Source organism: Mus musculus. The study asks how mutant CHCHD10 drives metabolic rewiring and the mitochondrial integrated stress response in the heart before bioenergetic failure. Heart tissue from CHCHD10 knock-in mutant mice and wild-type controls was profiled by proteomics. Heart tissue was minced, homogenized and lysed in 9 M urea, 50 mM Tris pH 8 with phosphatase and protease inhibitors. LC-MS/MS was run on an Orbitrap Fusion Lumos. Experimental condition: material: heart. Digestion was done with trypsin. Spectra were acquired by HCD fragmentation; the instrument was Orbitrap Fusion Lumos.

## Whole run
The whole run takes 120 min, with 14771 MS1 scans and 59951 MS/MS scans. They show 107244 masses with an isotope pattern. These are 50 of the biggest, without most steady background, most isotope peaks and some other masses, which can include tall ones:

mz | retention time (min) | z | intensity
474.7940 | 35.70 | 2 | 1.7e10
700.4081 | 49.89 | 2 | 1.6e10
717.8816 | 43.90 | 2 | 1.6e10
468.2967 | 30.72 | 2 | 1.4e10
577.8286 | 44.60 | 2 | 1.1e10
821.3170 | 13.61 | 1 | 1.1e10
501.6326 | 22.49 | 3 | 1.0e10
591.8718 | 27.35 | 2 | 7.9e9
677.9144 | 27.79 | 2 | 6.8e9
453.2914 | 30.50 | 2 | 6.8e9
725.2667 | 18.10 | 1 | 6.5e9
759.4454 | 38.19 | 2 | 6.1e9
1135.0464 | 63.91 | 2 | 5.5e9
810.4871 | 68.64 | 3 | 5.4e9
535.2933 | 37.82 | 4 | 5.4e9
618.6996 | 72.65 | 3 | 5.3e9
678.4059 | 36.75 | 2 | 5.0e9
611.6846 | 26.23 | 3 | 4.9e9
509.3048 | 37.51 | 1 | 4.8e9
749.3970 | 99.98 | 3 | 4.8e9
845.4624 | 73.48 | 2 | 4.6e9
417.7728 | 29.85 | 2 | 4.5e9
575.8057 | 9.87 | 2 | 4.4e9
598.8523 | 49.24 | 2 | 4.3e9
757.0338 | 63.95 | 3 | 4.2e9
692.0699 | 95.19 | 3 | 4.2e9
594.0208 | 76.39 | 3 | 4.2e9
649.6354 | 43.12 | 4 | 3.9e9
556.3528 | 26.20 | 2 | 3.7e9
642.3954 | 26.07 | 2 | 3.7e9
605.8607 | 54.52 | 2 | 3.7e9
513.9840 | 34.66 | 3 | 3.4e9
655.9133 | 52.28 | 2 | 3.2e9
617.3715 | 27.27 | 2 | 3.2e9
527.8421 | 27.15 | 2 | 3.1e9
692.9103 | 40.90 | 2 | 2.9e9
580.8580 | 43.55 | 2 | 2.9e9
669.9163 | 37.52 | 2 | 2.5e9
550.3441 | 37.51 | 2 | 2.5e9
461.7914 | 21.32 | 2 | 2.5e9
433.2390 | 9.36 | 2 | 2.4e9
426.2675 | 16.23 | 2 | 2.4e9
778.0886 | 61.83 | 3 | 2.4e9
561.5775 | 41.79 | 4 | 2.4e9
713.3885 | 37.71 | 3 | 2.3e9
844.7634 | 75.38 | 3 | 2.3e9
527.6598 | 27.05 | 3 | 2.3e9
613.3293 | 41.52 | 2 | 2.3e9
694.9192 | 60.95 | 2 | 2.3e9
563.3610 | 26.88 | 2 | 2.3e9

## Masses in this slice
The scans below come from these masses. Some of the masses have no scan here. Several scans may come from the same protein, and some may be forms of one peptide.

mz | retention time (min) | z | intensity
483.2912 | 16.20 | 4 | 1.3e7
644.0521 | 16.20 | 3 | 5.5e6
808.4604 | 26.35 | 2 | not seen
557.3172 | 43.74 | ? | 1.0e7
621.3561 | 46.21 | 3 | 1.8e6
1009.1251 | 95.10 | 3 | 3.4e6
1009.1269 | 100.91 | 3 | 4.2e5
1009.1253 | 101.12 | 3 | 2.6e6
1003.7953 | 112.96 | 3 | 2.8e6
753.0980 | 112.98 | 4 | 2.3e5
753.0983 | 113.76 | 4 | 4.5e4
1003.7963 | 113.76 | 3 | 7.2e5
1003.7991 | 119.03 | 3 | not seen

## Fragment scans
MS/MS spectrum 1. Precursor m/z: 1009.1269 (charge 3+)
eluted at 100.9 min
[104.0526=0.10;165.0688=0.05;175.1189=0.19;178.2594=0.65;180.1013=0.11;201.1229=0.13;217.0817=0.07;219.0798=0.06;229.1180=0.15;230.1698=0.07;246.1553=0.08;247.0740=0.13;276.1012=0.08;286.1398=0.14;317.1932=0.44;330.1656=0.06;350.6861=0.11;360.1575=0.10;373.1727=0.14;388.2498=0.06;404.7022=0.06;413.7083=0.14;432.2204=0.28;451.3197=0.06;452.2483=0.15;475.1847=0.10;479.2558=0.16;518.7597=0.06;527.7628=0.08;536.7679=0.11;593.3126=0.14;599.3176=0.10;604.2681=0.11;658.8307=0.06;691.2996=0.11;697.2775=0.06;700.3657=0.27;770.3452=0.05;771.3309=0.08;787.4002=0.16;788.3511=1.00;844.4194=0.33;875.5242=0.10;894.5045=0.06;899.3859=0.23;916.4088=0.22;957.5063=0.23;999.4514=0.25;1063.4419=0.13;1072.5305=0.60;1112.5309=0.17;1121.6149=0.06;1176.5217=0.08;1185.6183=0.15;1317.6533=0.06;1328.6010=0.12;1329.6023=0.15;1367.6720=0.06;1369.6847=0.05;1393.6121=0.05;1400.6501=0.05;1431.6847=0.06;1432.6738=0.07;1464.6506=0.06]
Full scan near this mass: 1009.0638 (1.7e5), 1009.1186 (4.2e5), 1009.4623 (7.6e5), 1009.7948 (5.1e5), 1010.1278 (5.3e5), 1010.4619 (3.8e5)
What each peak is:
* 175.1189 = y1 +R
* 246.1553 = y2 +A
* 317.1932 = y3 +A
* 432.2204 = y4 +D
* 604.2681 = y6 +GD
* 691.2996 = y7 +S
* 788.3511 = y8 +P
* 916.4088 = y9 +Q
* 1063.4419 = y10 +M[Oxidation]
* 1176.5217 = y11 +L
* 452.2483 = b1 +[TMTpro]-M[Oxidation]
* 599.3176 = b2 +F
* 700.3657 = b3 +T
* 787.4002 = b4 +S
* 844.4194 = b5 +G
* 957.5063 = b6 +I
* 1072.5305 = b7 +D
* 1185.6183 = b8 +L
* 1431.6847 = b10 +MD
* 770.3452 = y8-H2O
* 771.3309 = y8-NH3
* 899.3859 = y9-NH3
* 999.4514 = y10-CH4SO
* 1112.5309 = y11-CH4SO
* 1328.6010 = y13-CH4SO
* 1121.6149 = b8-CH4SO
* 201.1229 = int ID-CO
* 217.0817 = int SE
* 219.0798 = int MD-CO
* 229.1180 = int ID
* 247.0740 = int MD
* 276.1012 = int M[Oxidation]Q
* 286.1398 = int GID
* 330.1656 = int SEL
* 360.1575 = int DLM
* 373.1727 = int SGID
* 475.1847 = int DLMD
* 104.0526 = imm(M)
* 1329.6023 = y13-CH4SO 13C
First choice: [TMTpro]-M[Oxidation]FTSGIDLMDMASELM[Oxidation]QPSGDDAAR (98%)
From: Delta(3,5)-Delta(2,4)-dienoyl-CoA isomerase, mitochondrial (Ech1, O35459)

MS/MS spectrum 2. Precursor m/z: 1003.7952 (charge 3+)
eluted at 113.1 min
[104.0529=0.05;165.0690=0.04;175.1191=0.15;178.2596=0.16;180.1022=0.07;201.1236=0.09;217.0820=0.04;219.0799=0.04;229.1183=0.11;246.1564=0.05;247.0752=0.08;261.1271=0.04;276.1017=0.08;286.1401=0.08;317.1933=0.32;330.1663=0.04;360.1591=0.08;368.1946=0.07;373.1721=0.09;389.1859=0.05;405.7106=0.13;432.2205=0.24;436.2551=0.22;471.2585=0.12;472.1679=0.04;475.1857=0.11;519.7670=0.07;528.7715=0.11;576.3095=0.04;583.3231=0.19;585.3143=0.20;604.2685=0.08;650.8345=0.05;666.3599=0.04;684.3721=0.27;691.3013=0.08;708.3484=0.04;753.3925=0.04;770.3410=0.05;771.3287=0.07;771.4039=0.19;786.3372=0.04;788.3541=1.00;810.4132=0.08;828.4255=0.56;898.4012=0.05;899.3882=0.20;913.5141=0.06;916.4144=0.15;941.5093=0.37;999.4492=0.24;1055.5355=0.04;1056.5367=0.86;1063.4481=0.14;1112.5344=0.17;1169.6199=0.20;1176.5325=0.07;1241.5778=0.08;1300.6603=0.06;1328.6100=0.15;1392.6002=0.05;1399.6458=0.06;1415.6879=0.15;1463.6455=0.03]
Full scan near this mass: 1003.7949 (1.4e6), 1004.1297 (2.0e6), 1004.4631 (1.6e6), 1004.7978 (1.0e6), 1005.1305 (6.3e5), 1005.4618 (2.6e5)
Against scan 1, this peptide measures about 16.00 Da lighter. Shared peaks include scan 1's y3, y4, y6, y7, y8, y9, y10 and y11. Shifted by that mass: that scan's b1 to 436.2551, b2 to 583.3231, b3 to 684.3721, b4 to 771.4039, b5 to 828.4255.
What each peak is:
* 175.1191 = y1 +R
* 246.1564 = y2 +A
* 317.1933 = y3 +A
* 432.2205 = y4 +D
* 604.2685 = y6 +GD
* 691.3013 = y7 +S
* 788.3541 = y8 +P
* 916.4144 = y9 +Q
* 1063.4481 = y10 +M[Oxidation]
* 1176.5325 = y11 +L
* 1392.6002 = y13 +SE
* 1463.6455 = y14 +A
* 436.2551 = b1 +[TMTpro]-M
* 583.3231 = b2 +F
* 684.3721 = b3 +T
* 771.4039 = b4 +S
* 828.4255 = b5 +G
* 941.5093 = b6 +I
* 1056.5367 = b7 +D
* 1169.6199 = b8 +L
* 1300.6603 = b9 +M
* 1415.6879 = b10 +D
* 770.3410 = y8-H2O
* 771.3287 = y8-NH3
* 898.4012 = y9-H2O
* 899.3882 = y9-NH3
* 999.4492 = y10-CH4SO
* 1112.5344 = y11-CH4SO
* 1241.5778 = y12-CH4SO
* 1328.6100 = y13-CH4SO
* 1399.6458 = y14-CH4SO
* 666.3599 = b3-H2O
* 753.3925 = b4-H2O
* 810.4132 = b5-H2O
* 913.5141 = a6
* 201.1236 = int ID-CO
* 217.0820 = int SE
* 219.0799 = int MD-CO
* 229.1183 = int ID
* 247.0752 = int MD
* 261.1271 = int LM[Oxidation]
* 276.1017 = int M[Oxidation]Q
* 286.1401 = int GID
* 330.1663 = int SEL
* 360.1591 = int DLM
* 373.1721 = int SGID
* 389.1859 = int LM[Oxidation]Q
* 472.1679 = int PSGDD
* 475.1857 = int DLMD
* 104.0529 = imm(M)
First choice: [TMTpro]-MFTSGIDLMDMASELM[Oxidation]QPSGDDAAR (99%)
From: Delta(3,5)-Delta(2,4)-dienoyl-CoA isomerase, mitochondrial (Ech1, O35459)

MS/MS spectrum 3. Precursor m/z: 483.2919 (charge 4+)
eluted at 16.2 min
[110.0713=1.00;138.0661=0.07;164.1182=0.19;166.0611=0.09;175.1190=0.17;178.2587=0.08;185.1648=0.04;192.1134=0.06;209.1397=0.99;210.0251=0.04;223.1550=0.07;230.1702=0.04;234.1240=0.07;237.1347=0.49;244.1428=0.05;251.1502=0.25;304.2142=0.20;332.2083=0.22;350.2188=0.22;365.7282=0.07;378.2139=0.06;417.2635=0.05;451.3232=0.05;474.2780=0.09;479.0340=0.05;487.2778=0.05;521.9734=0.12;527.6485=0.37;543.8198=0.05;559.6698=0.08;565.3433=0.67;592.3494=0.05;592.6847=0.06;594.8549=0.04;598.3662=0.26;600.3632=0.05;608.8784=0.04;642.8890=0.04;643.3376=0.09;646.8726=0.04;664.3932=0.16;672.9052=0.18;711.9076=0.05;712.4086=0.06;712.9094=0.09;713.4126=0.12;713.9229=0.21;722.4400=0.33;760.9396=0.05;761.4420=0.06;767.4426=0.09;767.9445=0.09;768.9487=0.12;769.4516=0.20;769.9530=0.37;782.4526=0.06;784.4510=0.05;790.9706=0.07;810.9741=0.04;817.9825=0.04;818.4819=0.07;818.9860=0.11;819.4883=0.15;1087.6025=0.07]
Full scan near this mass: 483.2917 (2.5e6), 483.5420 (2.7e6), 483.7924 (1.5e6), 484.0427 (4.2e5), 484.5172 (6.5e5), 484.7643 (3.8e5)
What each peak is:
* 175.1190 = y1 +R
* 304.2142 = y2^2+ +K[TMTpro]
* 417.2635 = y4^2+ +PE
* 608.8784 = y7^2+ +LNR
* 672.9052 = y8^2+ +Q
* 722.4400 = y9^2+ +V
* 790.9706 = y10^2+ +H
* 527.6485 = y10^3+
* 565.3433 = y11^3+ +L
* 598.3662 = y12^3+ +V
* 237.1347 = b2 +HV
* 350.2188 = b3 +L
* 487.2778 = b4 +H
* 244.1428 = b4^2+
* 543.8198 = y6-NH3^2+
* 600.3632 = y7-NH3^2+
* 664.3932 = y8-NH3^2+
* 713.9229 = y9-NH3^2+
* 782.4526 = y10-NH3^2+
* 332.2083 = b3-H2O
* 209.1397 = a2
* 479.0340 = parent-NH3^4+
* 223.1550 = int LH-CO
* 251.1502 = int LH
* 110.0713 = imm(H)
First choice: HVLHVQLNRPEK[TMTpro]R (99%)
From: Delta(3,5)-Delta(2,4)-dienoyl-CoA isomerase, mitochondrial (Ech1, O35459)

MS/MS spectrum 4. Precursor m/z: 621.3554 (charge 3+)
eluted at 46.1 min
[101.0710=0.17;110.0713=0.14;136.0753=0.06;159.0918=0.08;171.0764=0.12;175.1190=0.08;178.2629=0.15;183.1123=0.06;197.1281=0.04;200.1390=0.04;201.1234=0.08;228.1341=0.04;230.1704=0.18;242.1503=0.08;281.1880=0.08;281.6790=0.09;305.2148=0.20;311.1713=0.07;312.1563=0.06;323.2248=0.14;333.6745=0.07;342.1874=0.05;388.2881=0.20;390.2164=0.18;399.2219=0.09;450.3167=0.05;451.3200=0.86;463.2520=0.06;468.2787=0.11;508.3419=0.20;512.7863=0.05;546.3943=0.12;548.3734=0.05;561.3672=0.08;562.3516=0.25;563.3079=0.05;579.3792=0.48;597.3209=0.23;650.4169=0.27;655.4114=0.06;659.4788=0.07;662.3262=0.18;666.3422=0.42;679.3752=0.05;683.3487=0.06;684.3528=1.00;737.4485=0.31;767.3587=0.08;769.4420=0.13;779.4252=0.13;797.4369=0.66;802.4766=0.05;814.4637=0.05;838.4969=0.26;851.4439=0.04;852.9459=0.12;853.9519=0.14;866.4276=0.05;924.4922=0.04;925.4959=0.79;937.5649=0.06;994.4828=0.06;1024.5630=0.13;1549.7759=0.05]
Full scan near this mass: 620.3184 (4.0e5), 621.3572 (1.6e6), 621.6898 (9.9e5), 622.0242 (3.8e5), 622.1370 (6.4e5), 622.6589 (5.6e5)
What each peak is:
* 451.3200 = y1 +K[TMTpro]
* 579.3792 = y2 +Q
* 650.4169 = y3 +A
* 737.4485 = y4 +S
* 838.4969 = y5 +T
* 937.5649 = y6 +V
* 468.2787 = b1 +[TMTpro]-Y
* 597.3209 = b2 +E
* 684.3528 = b3 +S
* 797.4369 = b4 +I
* 925.4959 = b5 +Q
* 1024.5630 = b6 +V
* 561.3672 = y2-H2O
* 562.3516 = y2-NH3
* 281.6790 = y2-NH3^2+
* 666.3422 = b3-H2O
* 779.4252 = b4-H2O
* 769.4420 = a4
* 183.1123 = int SI-H2O
* 200.1390 = int QV-CO
* 201.1234 = int SI
* 228.1341 = int QV
* 242.1503 = int IQ
* 101.0710 = imm(Q)
* 136.0753 = imm(Y)
* 305.2148 = cleaved tag
First choice: [TMTpro]-YESIQVTSAQK[TMTpro] (99%)
From: Delta(3,5)-Delta(2,4)-dienoyl-CoA isomerase, mitochondrial (Ech1, O35459)

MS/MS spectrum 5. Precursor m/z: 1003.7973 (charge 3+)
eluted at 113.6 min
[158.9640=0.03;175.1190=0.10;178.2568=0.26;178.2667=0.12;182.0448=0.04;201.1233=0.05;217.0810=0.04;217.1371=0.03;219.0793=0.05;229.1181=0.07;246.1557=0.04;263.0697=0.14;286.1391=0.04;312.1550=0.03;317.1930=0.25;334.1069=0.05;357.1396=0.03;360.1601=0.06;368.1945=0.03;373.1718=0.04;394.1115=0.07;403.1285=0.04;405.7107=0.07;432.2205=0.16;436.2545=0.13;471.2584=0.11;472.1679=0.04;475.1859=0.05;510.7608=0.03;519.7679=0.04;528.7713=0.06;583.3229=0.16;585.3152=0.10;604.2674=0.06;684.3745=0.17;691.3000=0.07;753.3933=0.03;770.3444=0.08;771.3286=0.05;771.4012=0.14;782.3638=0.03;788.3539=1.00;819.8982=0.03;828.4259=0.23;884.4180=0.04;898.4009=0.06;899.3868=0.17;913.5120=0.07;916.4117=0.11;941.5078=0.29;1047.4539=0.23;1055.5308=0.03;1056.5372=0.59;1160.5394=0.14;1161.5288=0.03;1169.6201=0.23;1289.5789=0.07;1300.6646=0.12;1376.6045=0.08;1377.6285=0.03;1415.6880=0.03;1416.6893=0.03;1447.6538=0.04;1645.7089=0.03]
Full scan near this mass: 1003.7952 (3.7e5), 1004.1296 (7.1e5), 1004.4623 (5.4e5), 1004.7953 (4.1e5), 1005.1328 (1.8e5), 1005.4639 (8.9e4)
The same precursor as scan 2. A modification may sit on another residue here, which would move the fragments between the two sites. Recurring here: scan 2's y1, y2, y3, y4, y6, y7, y8 and y9.
What each peak is:
* 175.1190 = y1 +R
* 246.1557 = y2 +A
* 317.1930 = y3 +A
* 432.2205 = y4 +D
* 604.2674 = y6 +GD
* 691.3000 = y7 +S
* 788.3539 = y8 +P
* 916.4117 = y9 +Q
* 1047.4539 = y10 +M
* 1160.5394 = y11 +L
* 1289.5789 = y12 +E
* 1376.6045 = y13 +S
* 1447.6538 = y14 +A
* 436.2545 = b1 +[TMTpro]-M
* 583.3229 = b2 +F
* 684.3745 = b3 +T
* 771.4012 = b4 +S
* 828.4259 = b5 +G
* 941.5078 = b6 +I
* 1056.5372 = b7 +D
* 1169.6201 = b8 +L
* 1300.6646 = b9 +M
* 1415.6880 = b10 +D
* 770.3444 = y8-H2O
* 771.3286 = y8-NH3
* 898.4009 = y9-H2O
* 899.3868 = y9-NH3
* 1645.7089 = y16-CH4SO
* 753.3933 = b4-H2O
* 913.5120 = a6
* 201.1233 = int ID-CO
* 217.0810 = int SE
* 219.0793 = int M[Oxidation]A
* 229.1181 = int ID
* 263.0697 = int DM[Oxidation]
* 286.1391 = int GID
* 334.1069 = int DM[Oxidation]A
* 357.1396 = int PSGD
* 360.1601 = int DLM
* 373.1718 = int SGID
* 394.1115 = int MDM[Oxidation]
* 472.1679 = int PSGDD
* 475.1859 = int DLMD
* 1416.6893 = b10 13C
First choice: [TMTpro]-MFTSGIDLMDM[Oxidation]ASELMQPSGDDAAR (98%)
From: Delta(3,5)-Delta(2,4)-dienoyl-CoA isomerase, mitochondrial (Ech1, O35459)

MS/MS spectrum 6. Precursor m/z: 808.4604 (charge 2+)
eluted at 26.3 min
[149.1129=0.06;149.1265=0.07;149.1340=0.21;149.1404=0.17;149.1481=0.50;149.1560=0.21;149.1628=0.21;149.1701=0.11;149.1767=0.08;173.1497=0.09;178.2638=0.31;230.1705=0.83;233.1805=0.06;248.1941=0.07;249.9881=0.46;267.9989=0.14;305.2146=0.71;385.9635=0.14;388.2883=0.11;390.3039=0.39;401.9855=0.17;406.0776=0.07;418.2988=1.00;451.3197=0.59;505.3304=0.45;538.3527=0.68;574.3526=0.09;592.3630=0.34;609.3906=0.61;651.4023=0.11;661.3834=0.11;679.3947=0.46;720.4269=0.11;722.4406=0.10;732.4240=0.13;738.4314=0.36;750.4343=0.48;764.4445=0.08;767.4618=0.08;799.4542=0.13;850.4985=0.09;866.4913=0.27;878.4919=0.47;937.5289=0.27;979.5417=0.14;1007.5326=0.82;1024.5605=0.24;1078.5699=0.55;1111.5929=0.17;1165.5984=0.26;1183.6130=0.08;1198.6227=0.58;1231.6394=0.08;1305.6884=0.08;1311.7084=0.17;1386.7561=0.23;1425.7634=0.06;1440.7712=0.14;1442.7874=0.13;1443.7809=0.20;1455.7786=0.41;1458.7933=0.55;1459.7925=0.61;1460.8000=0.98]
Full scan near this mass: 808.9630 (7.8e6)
What each peak is:
* 451.3197 = y1 +K[TMTpro]
* 538.3527 = y2 +S
* 609.3906 = y3 +A
* 738.4314 = y4 +E
* 866.4913 = y5 +Q
* 937.5289 = y6 +A
* 1024.5605 = y7 +S
* 1111.5929 = y8 +S
* 1198.6227 = y9 +S
* 418.2988 = b1 +[TMTpro]-L
* 505.3304 = b2 +S
* 592.3630 = b3 +S
* 679.3947 = b4 +S
* 750.4343 = b5 +A
* 878.4919 = b6 +Q
* 1007.5326 = b7 +E
* 1078.5699 = b8 +A
* 1165.5984 = b9 +S
* 720.4269 = y4-H2O
* 574.3526 = b3-H2O
* 661.3834 = b4-H2O
* 732.4240 = b5-H2O
* 390.3039 = a1
* 651.4023 = a4
* 722.4406 = a5
* 850.4985 = a6
* 979.5417 = a7
* 799.4542 = parent-H2O^2+
* 305.2146 = cleaved tag
First choice: [TMTpro]-LSSSAQEASK[TMTpro] (99%)
From: Delta(3,5)-Delta(2,4)-dienoyl-CoA isomerase, mitochondrial (Ech1, O35459)

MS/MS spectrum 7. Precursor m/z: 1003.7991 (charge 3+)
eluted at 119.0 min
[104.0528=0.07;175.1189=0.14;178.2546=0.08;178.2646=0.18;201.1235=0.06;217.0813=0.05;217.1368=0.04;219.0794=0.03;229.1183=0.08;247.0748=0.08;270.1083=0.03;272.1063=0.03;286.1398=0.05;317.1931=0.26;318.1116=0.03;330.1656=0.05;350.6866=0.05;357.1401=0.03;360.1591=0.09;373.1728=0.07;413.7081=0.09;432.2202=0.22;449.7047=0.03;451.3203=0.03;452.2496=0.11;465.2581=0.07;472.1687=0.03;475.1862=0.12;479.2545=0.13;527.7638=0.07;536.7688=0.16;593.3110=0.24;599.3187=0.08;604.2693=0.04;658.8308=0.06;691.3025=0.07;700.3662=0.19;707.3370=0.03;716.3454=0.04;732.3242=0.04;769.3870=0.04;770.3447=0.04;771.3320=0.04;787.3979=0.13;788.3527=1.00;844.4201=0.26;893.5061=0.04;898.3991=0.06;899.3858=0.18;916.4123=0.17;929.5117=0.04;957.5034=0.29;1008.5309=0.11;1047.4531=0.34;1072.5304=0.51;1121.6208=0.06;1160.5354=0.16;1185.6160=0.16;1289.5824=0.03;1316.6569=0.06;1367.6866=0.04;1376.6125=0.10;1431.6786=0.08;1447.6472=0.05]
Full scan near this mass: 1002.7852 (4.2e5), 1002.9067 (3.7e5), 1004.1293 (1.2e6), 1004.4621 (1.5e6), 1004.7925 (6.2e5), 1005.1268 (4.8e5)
Same precursor as scan 5, but 5 min later. A modification may sit on another residue here, which would move the fragments between the two sites. The peaks in common include that scan's y7, y8, y9, y10, y11, y12, y13 and y14.
What each peak is:
* 175.1189 = y1 +R
* 317.1931 = y3 +AA
* 432.2202 = y4 +D
* 604.2693 = y6 +GD
* 691.3025 = y7 +S
* 788.3527 = y8 +P
* 916.4123 = y9 +Q
* 1047.4531 = y10 +M
* 1160.5354 = y11 +L
* 1289.5824 = y12 +E
* 1376.6125 = y13 +S
* 1447.6472 = y14 +A
* 452.2496 = b1 +[TMTpro]-M[Oxidation]
* 599.3187 = b2 +F
* 700.3662 = b3 +T
* 787.3979 = b4 +S
* 844.4201 = b5 +G
* 957.5034 = b6 +I
* 1072.5304 = b7 +D
* 1185.6160 = b8 +L
* 1316.6569 = b9 +M
* 1431.6786 = b10 +D
* 770.3447 = y8-H2O
* 771.3320 = y8-NH3
* 898.3991 = y9-H2O
* 899.3858 = y9-NH3
* 449.7047 = y9-H2O^2+
* 769.3870 = b4-H2O
* 893.5061 = b6-CH4SO
* 1008.5309 = b7-CH4SO
* 1121.6208 = b8-CH4SO
* 1367.6866 = b10-CH4SO
* 929.5117 = a6
* 201.1235 = int ID-CO
* 217.0813 = int SE
* 219.0794 = int MD-CO
* 229.1183 = int ID
* 247.0748 = int MD
* 286.1398 = int GID
* 318.1116 = int DMA
* 330.1656 = int SEL
* 357.1401 = int PSGD
* 360.1591 = int DLM
* 373.1728 = int SGID
* 472.1687 = int PSGDD
* 475.1862 = int DLMD
* 104.0528 = imm(M)
First choice: [TMTpro]-M[Oxidation]FTSGIDLMDMASELMQPSGDDAAR (99%)
From: Delta(3,5)-Delta(2,4)-dienoyl-CoA isomerase, mitochondrial (Ech1, O35459)

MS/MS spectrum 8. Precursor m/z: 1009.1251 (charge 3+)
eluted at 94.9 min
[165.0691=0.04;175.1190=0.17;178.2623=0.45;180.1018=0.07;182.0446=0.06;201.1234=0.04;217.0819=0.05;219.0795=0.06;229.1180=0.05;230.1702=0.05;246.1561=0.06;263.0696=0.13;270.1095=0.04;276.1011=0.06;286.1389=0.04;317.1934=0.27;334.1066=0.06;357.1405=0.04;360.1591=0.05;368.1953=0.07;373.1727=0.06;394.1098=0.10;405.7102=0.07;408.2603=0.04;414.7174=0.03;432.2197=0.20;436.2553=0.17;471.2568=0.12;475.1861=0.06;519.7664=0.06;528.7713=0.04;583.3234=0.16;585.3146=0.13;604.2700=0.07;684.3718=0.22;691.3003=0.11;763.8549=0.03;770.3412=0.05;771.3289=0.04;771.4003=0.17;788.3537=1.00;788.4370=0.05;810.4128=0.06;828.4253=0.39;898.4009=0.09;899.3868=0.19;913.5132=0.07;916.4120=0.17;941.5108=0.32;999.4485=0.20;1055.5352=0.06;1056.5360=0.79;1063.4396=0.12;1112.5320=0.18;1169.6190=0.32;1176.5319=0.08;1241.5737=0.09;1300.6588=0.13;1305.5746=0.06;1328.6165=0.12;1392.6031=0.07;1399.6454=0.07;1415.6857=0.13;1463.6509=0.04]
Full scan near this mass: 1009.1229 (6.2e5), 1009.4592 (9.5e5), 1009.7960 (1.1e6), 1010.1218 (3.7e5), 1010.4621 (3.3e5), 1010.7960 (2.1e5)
Same precursor as scan 1, but 6 min earlier. A modification may sit on another residue here, which would move the fragments between the two sites. Recurring here: that scan's y3, y4, y6, y7, y8, y9, y10 and y11.
What each peak is:
* 175.1190 = y1 +R
* 246.1561 = y2 +A
* 317.1934 = y3 +A
* 432.2197 = y4 +D
* 604.2700 = y6 +GD
* 691.3003 = y7 +S
* 788.3537 = y8 +P
* 916.4120 = y9 +Q
* 1063.4396 = y10 +M[Oxidation]
* 1176.5319 = y11 +L
* 1305.5746 = y12 +E
* 1392.6031 = y13 +S
* 1463.6509 = y14 +A
* 436.2553 = b1 +[TMTpro]-M
* 583.3234 = b2 +F
* 684.3718 = b3 +T
* 771.4003 = b4 +S
* 828.4253 = b5 +G
* 941.5108 = b6 +I
* 1056.5360 = b7 +D
* 1169.6190 = b8 +L
* 1300.6588 = b9 +M
* 1415.6857 = b10 +D
* 770.3412 = y8-H2O
* 771.3289 = y8-NH3
* 898.4009 = y9-H2O
* 899.3868 = y9-NH3
* 999.4485 = y10-CH4SO
* 1112.5320 = y11-CH4SO
* 1241.5737 = y12-CH4SO
* 1328.6165 = y13-CH4SO
* 1399.6454 = y14-CH4SO
* 810.4128 = b5-H2O
* 408.2603 = a1
* 913.5132 = a6
* 201.1234 = int ID-CO
* 217.0819 = int SE
* 219.0795 = int M[Oxidation]A
* 229.1180 = int ID
* 263.0696 = int DM[Oxidation]
* 276.1011 = int M[Oxidation]Q
* 286.1389 = int GID
* 334.1066 = int DM[Oxidation]A
* 357.1405 = int PSGD
* 360.1591 = int DLM
* 373.1727 = int SGID
* 394.1098 = int MDM[Oxidation]
* 475.1861 = int DLMD
First choice: [TMTpro]-MFTSGIDLMDM[Oxidation]ASELM[Oxidation]QPSGDDAAR (99%)
From: Delta(3,5)-Delta(2,4)-dienoyl-CoA isomerase, mitochondrial (Ech1, O35459)

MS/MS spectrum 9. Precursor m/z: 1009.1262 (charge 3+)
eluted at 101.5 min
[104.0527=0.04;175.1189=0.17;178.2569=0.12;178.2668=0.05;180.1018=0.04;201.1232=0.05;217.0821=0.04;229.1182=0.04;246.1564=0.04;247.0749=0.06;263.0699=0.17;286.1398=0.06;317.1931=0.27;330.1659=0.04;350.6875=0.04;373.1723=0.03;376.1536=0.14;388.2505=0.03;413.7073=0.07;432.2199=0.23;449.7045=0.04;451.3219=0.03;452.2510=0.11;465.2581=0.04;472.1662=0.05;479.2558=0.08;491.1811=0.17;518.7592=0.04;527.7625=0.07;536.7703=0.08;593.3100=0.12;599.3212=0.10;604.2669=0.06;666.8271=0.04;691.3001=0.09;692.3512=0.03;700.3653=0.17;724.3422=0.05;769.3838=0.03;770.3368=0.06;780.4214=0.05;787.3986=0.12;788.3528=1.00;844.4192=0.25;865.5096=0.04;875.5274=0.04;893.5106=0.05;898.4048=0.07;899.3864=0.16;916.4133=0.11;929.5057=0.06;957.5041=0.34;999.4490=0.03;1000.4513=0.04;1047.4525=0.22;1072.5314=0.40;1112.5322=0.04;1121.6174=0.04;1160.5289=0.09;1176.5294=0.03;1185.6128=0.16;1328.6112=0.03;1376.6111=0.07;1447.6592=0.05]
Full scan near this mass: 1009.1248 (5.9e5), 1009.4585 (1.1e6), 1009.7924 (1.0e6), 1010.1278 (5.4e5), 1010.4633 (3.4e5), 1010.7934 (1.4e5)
The same precursor as scan 1. A modification may sit on another residue here, which would move the fragments between the two sites. Recurring here: scan 1's y1, y2, y3, y4, y6, y7, y8 and y9.
What each peak is:
* 175.1189 = y1 +R
* 246.1564 = y2 +A
* 317.1931 = y3 +A
* 432.2199 = y4 +D
* 604.2669 = y6 +GD
* 691.3001 = y7 +S
* 788.3528 = y8 +P
* 916.4133 = y9 +Q
* 1047.4525 = y10 +M
* 1160.5289 = y11 +L
* 1376.6111 = y13 +SE
* 452.2510 = b1 +[TMTpro]-M[Oxidation]
* 599.3212 = b2 +F
* 700.3653 = b3 +T
* 787.3986 = b4 +S
* 844.4192 = b5 +G
* 957.5041 = b6 +I
* 1072.5314 = b7 +D
* 1185.6128 = b8 +L
* 770.3368 = y8-H2O
* 898.4048 = y9-H2O
* 899.3864 = y9-NH3
* 449.7045 = y9-H2O^2+
* 769.3838 = b4-H2O
* 780.4214 = b5-CH4SO
* 893.5106 = b6-CH4SO
* 1121.6174 = b8-CH4SO
* 929.5057 = a6
* 201.1232 = int ID-CO
* 217.0821 = int SE
* 229.1182 = int ID
* 247.0749 = int DM
* 263.0699 = int M[Oxidation]D
* 286.1398 = int GID
* 330.1659 = int SEL
* 373.1723 = int SGID
* 376.1536 = int DLM[Oxidation]
* 472.1662 = int PSGDD
* 491.1811 = int DLM[Oxidation]D
* 104.0527 = imm(M)
First choice: [TMTpro]-M[Oxidation]FTSGIDLM[Oxidation]DMASELMQPSGDDAAR (98%)
From: Delta(3,5)-Delta(2,4)-dienoyl-CoA isomerase, mitochondrial (Ech1, O35459)

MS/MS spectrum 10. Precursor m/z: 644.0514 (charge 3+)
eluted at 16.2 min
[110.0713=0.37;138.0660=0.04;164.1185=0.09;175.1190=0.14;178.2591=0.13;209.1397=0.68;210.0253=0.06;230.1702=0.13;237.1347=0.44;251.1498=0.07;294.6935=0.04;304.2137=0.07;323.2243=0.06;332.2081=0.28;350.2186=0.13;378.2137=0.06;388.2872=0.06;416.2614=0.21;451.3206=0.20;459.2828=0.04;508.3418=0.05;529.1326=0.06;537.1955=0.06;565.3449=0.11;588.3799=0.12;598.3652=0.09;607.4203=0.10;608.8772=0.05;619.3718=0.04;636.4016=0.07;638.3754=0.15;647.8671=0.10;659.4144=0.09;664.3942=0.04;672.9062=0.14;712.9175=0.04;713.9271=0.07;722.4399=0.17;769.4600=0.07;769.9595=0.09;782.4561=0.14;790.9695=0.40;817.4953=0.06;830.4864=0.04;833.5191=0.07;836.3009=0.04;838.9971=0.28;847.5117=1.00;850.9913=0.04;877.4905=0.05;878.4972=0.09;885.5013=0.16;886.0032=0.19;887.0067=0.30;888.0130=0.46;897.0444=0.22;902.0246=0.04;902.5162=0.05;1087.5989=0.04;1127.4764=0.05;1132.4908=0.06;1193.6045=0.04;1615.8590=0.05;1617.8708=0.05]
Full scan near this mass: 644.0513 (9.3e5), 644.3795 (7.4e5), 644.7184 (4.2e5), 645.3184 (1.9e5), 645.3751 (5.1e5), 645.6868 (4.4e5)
The same neutral mass as scan 3, in a different charge state and at about the same time. The peaks in common include scan 3's y1, y2^2+, y7^2+, y8^2+, y9^2+, y10^2+, y11^3+ and y12^3+.
What each peak is:
* 175.1190 = y1 +R
* 607.4203 = y2 +K[TMTpro]
* 304.2137 = y2^2+
* 833.5191 = y4 +PE
* 608.8772 = y7^2+ +LNR
* 672.9062 = y8^2+ +Q
* 722.4399 = y9^2+ +V
* 790.9695 = y10^2+ +H
* 847.5117 = y11^2+ +L
* 565.3449 = y11^3+
* 897.0444 = y12^2+ +V
* 598.3652 = y12^3+
* 237.1347 = b2 +HV
* 350.2186 = b3 +L
* 664.3942 = y8-NH3^2+
* 713.9271 = y9-NH3^2+
* 782.4561 = y10-NH3^2+
* 838.9971 = y11-NH3^2+
* 332.2081 = b3-H2O
* 209.1397 = a2
* 638.3754 = parent-NH3^3+
* 251.1498 = int LH
* 110.0713 = imm(H)
First choice: HVLHVQLNRPEK[TMTpro]R (99%)
From: Delta(3,5)-Delta(2,4)-dienoyl-CoA isomerase, mitochondrial (Ech1, O35459)

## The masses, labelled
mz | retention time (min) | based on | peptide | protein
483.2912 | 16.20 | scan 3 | HVLHVQLNRPEK[TMTpro]R | Ech1
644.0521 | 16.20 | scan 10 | HVLHVQLNRPEK[TMTpro]R | Ech1
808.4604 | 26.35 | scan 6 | [TMTpro]-LSSSAQEASK[TMTpro] | Ech1
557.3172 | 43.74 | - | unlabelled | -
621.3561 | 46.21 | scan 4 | [TMTpro]-YESIQVTSAQK[TMTpro] | Ech1
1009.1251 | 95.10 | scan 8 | [TMTpro]-MFTSGIDLMDM[Oxidation]ASELM[Oxidation]QPSGDDAAR | Ech1
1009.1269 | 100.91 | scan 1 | [TMTpro]-M[Oxidation]FTSGIDLMDMASELM[Oxidation]QPSGDDAAR | Ech1
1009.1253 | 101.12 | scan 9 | [TMTpro]-M[Oxidation]FTSGIDLM[Oxidation]DMASELMQPSGDDAAR | Ech1
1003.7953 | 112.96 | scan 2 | [TMTpro]-MFTSGIDLMDMASELM[Oxidation]QPSGDDAAR | Ech1
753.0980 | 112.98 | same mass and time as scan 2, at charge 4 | [TMTpro]-MFTSGIDLMDMASELM[Oxidation]QPSGDDAAR | Ech1
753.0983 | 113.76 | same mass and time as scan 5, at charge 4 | [TMTpro]-MFTSGIDLMDM[Oxidation]ASELMQPSGDDAAR | Ech1
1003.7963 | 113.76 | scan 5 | [TMTpro]-MFTSGIDLMDM[Oxidation]ASELMQPSGDDAAR | Ech1
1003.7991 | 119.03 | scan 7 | [TMTpro]-M[Oxidation]FTSGIDLMDMASELMQPSGDDAAR | Ech1

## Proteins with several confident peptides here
- Scans 1, 2, 3, 4, 5, 6, 7, 8, 9 and 10: 4 peptides of Delta(3,5)-Delta(2,4)-dienoyl-CoA isomerase, mitochondrial (Ech1, O35459). These scans cover residues 34-43, 54-77 and 112-136 of its 327 residues.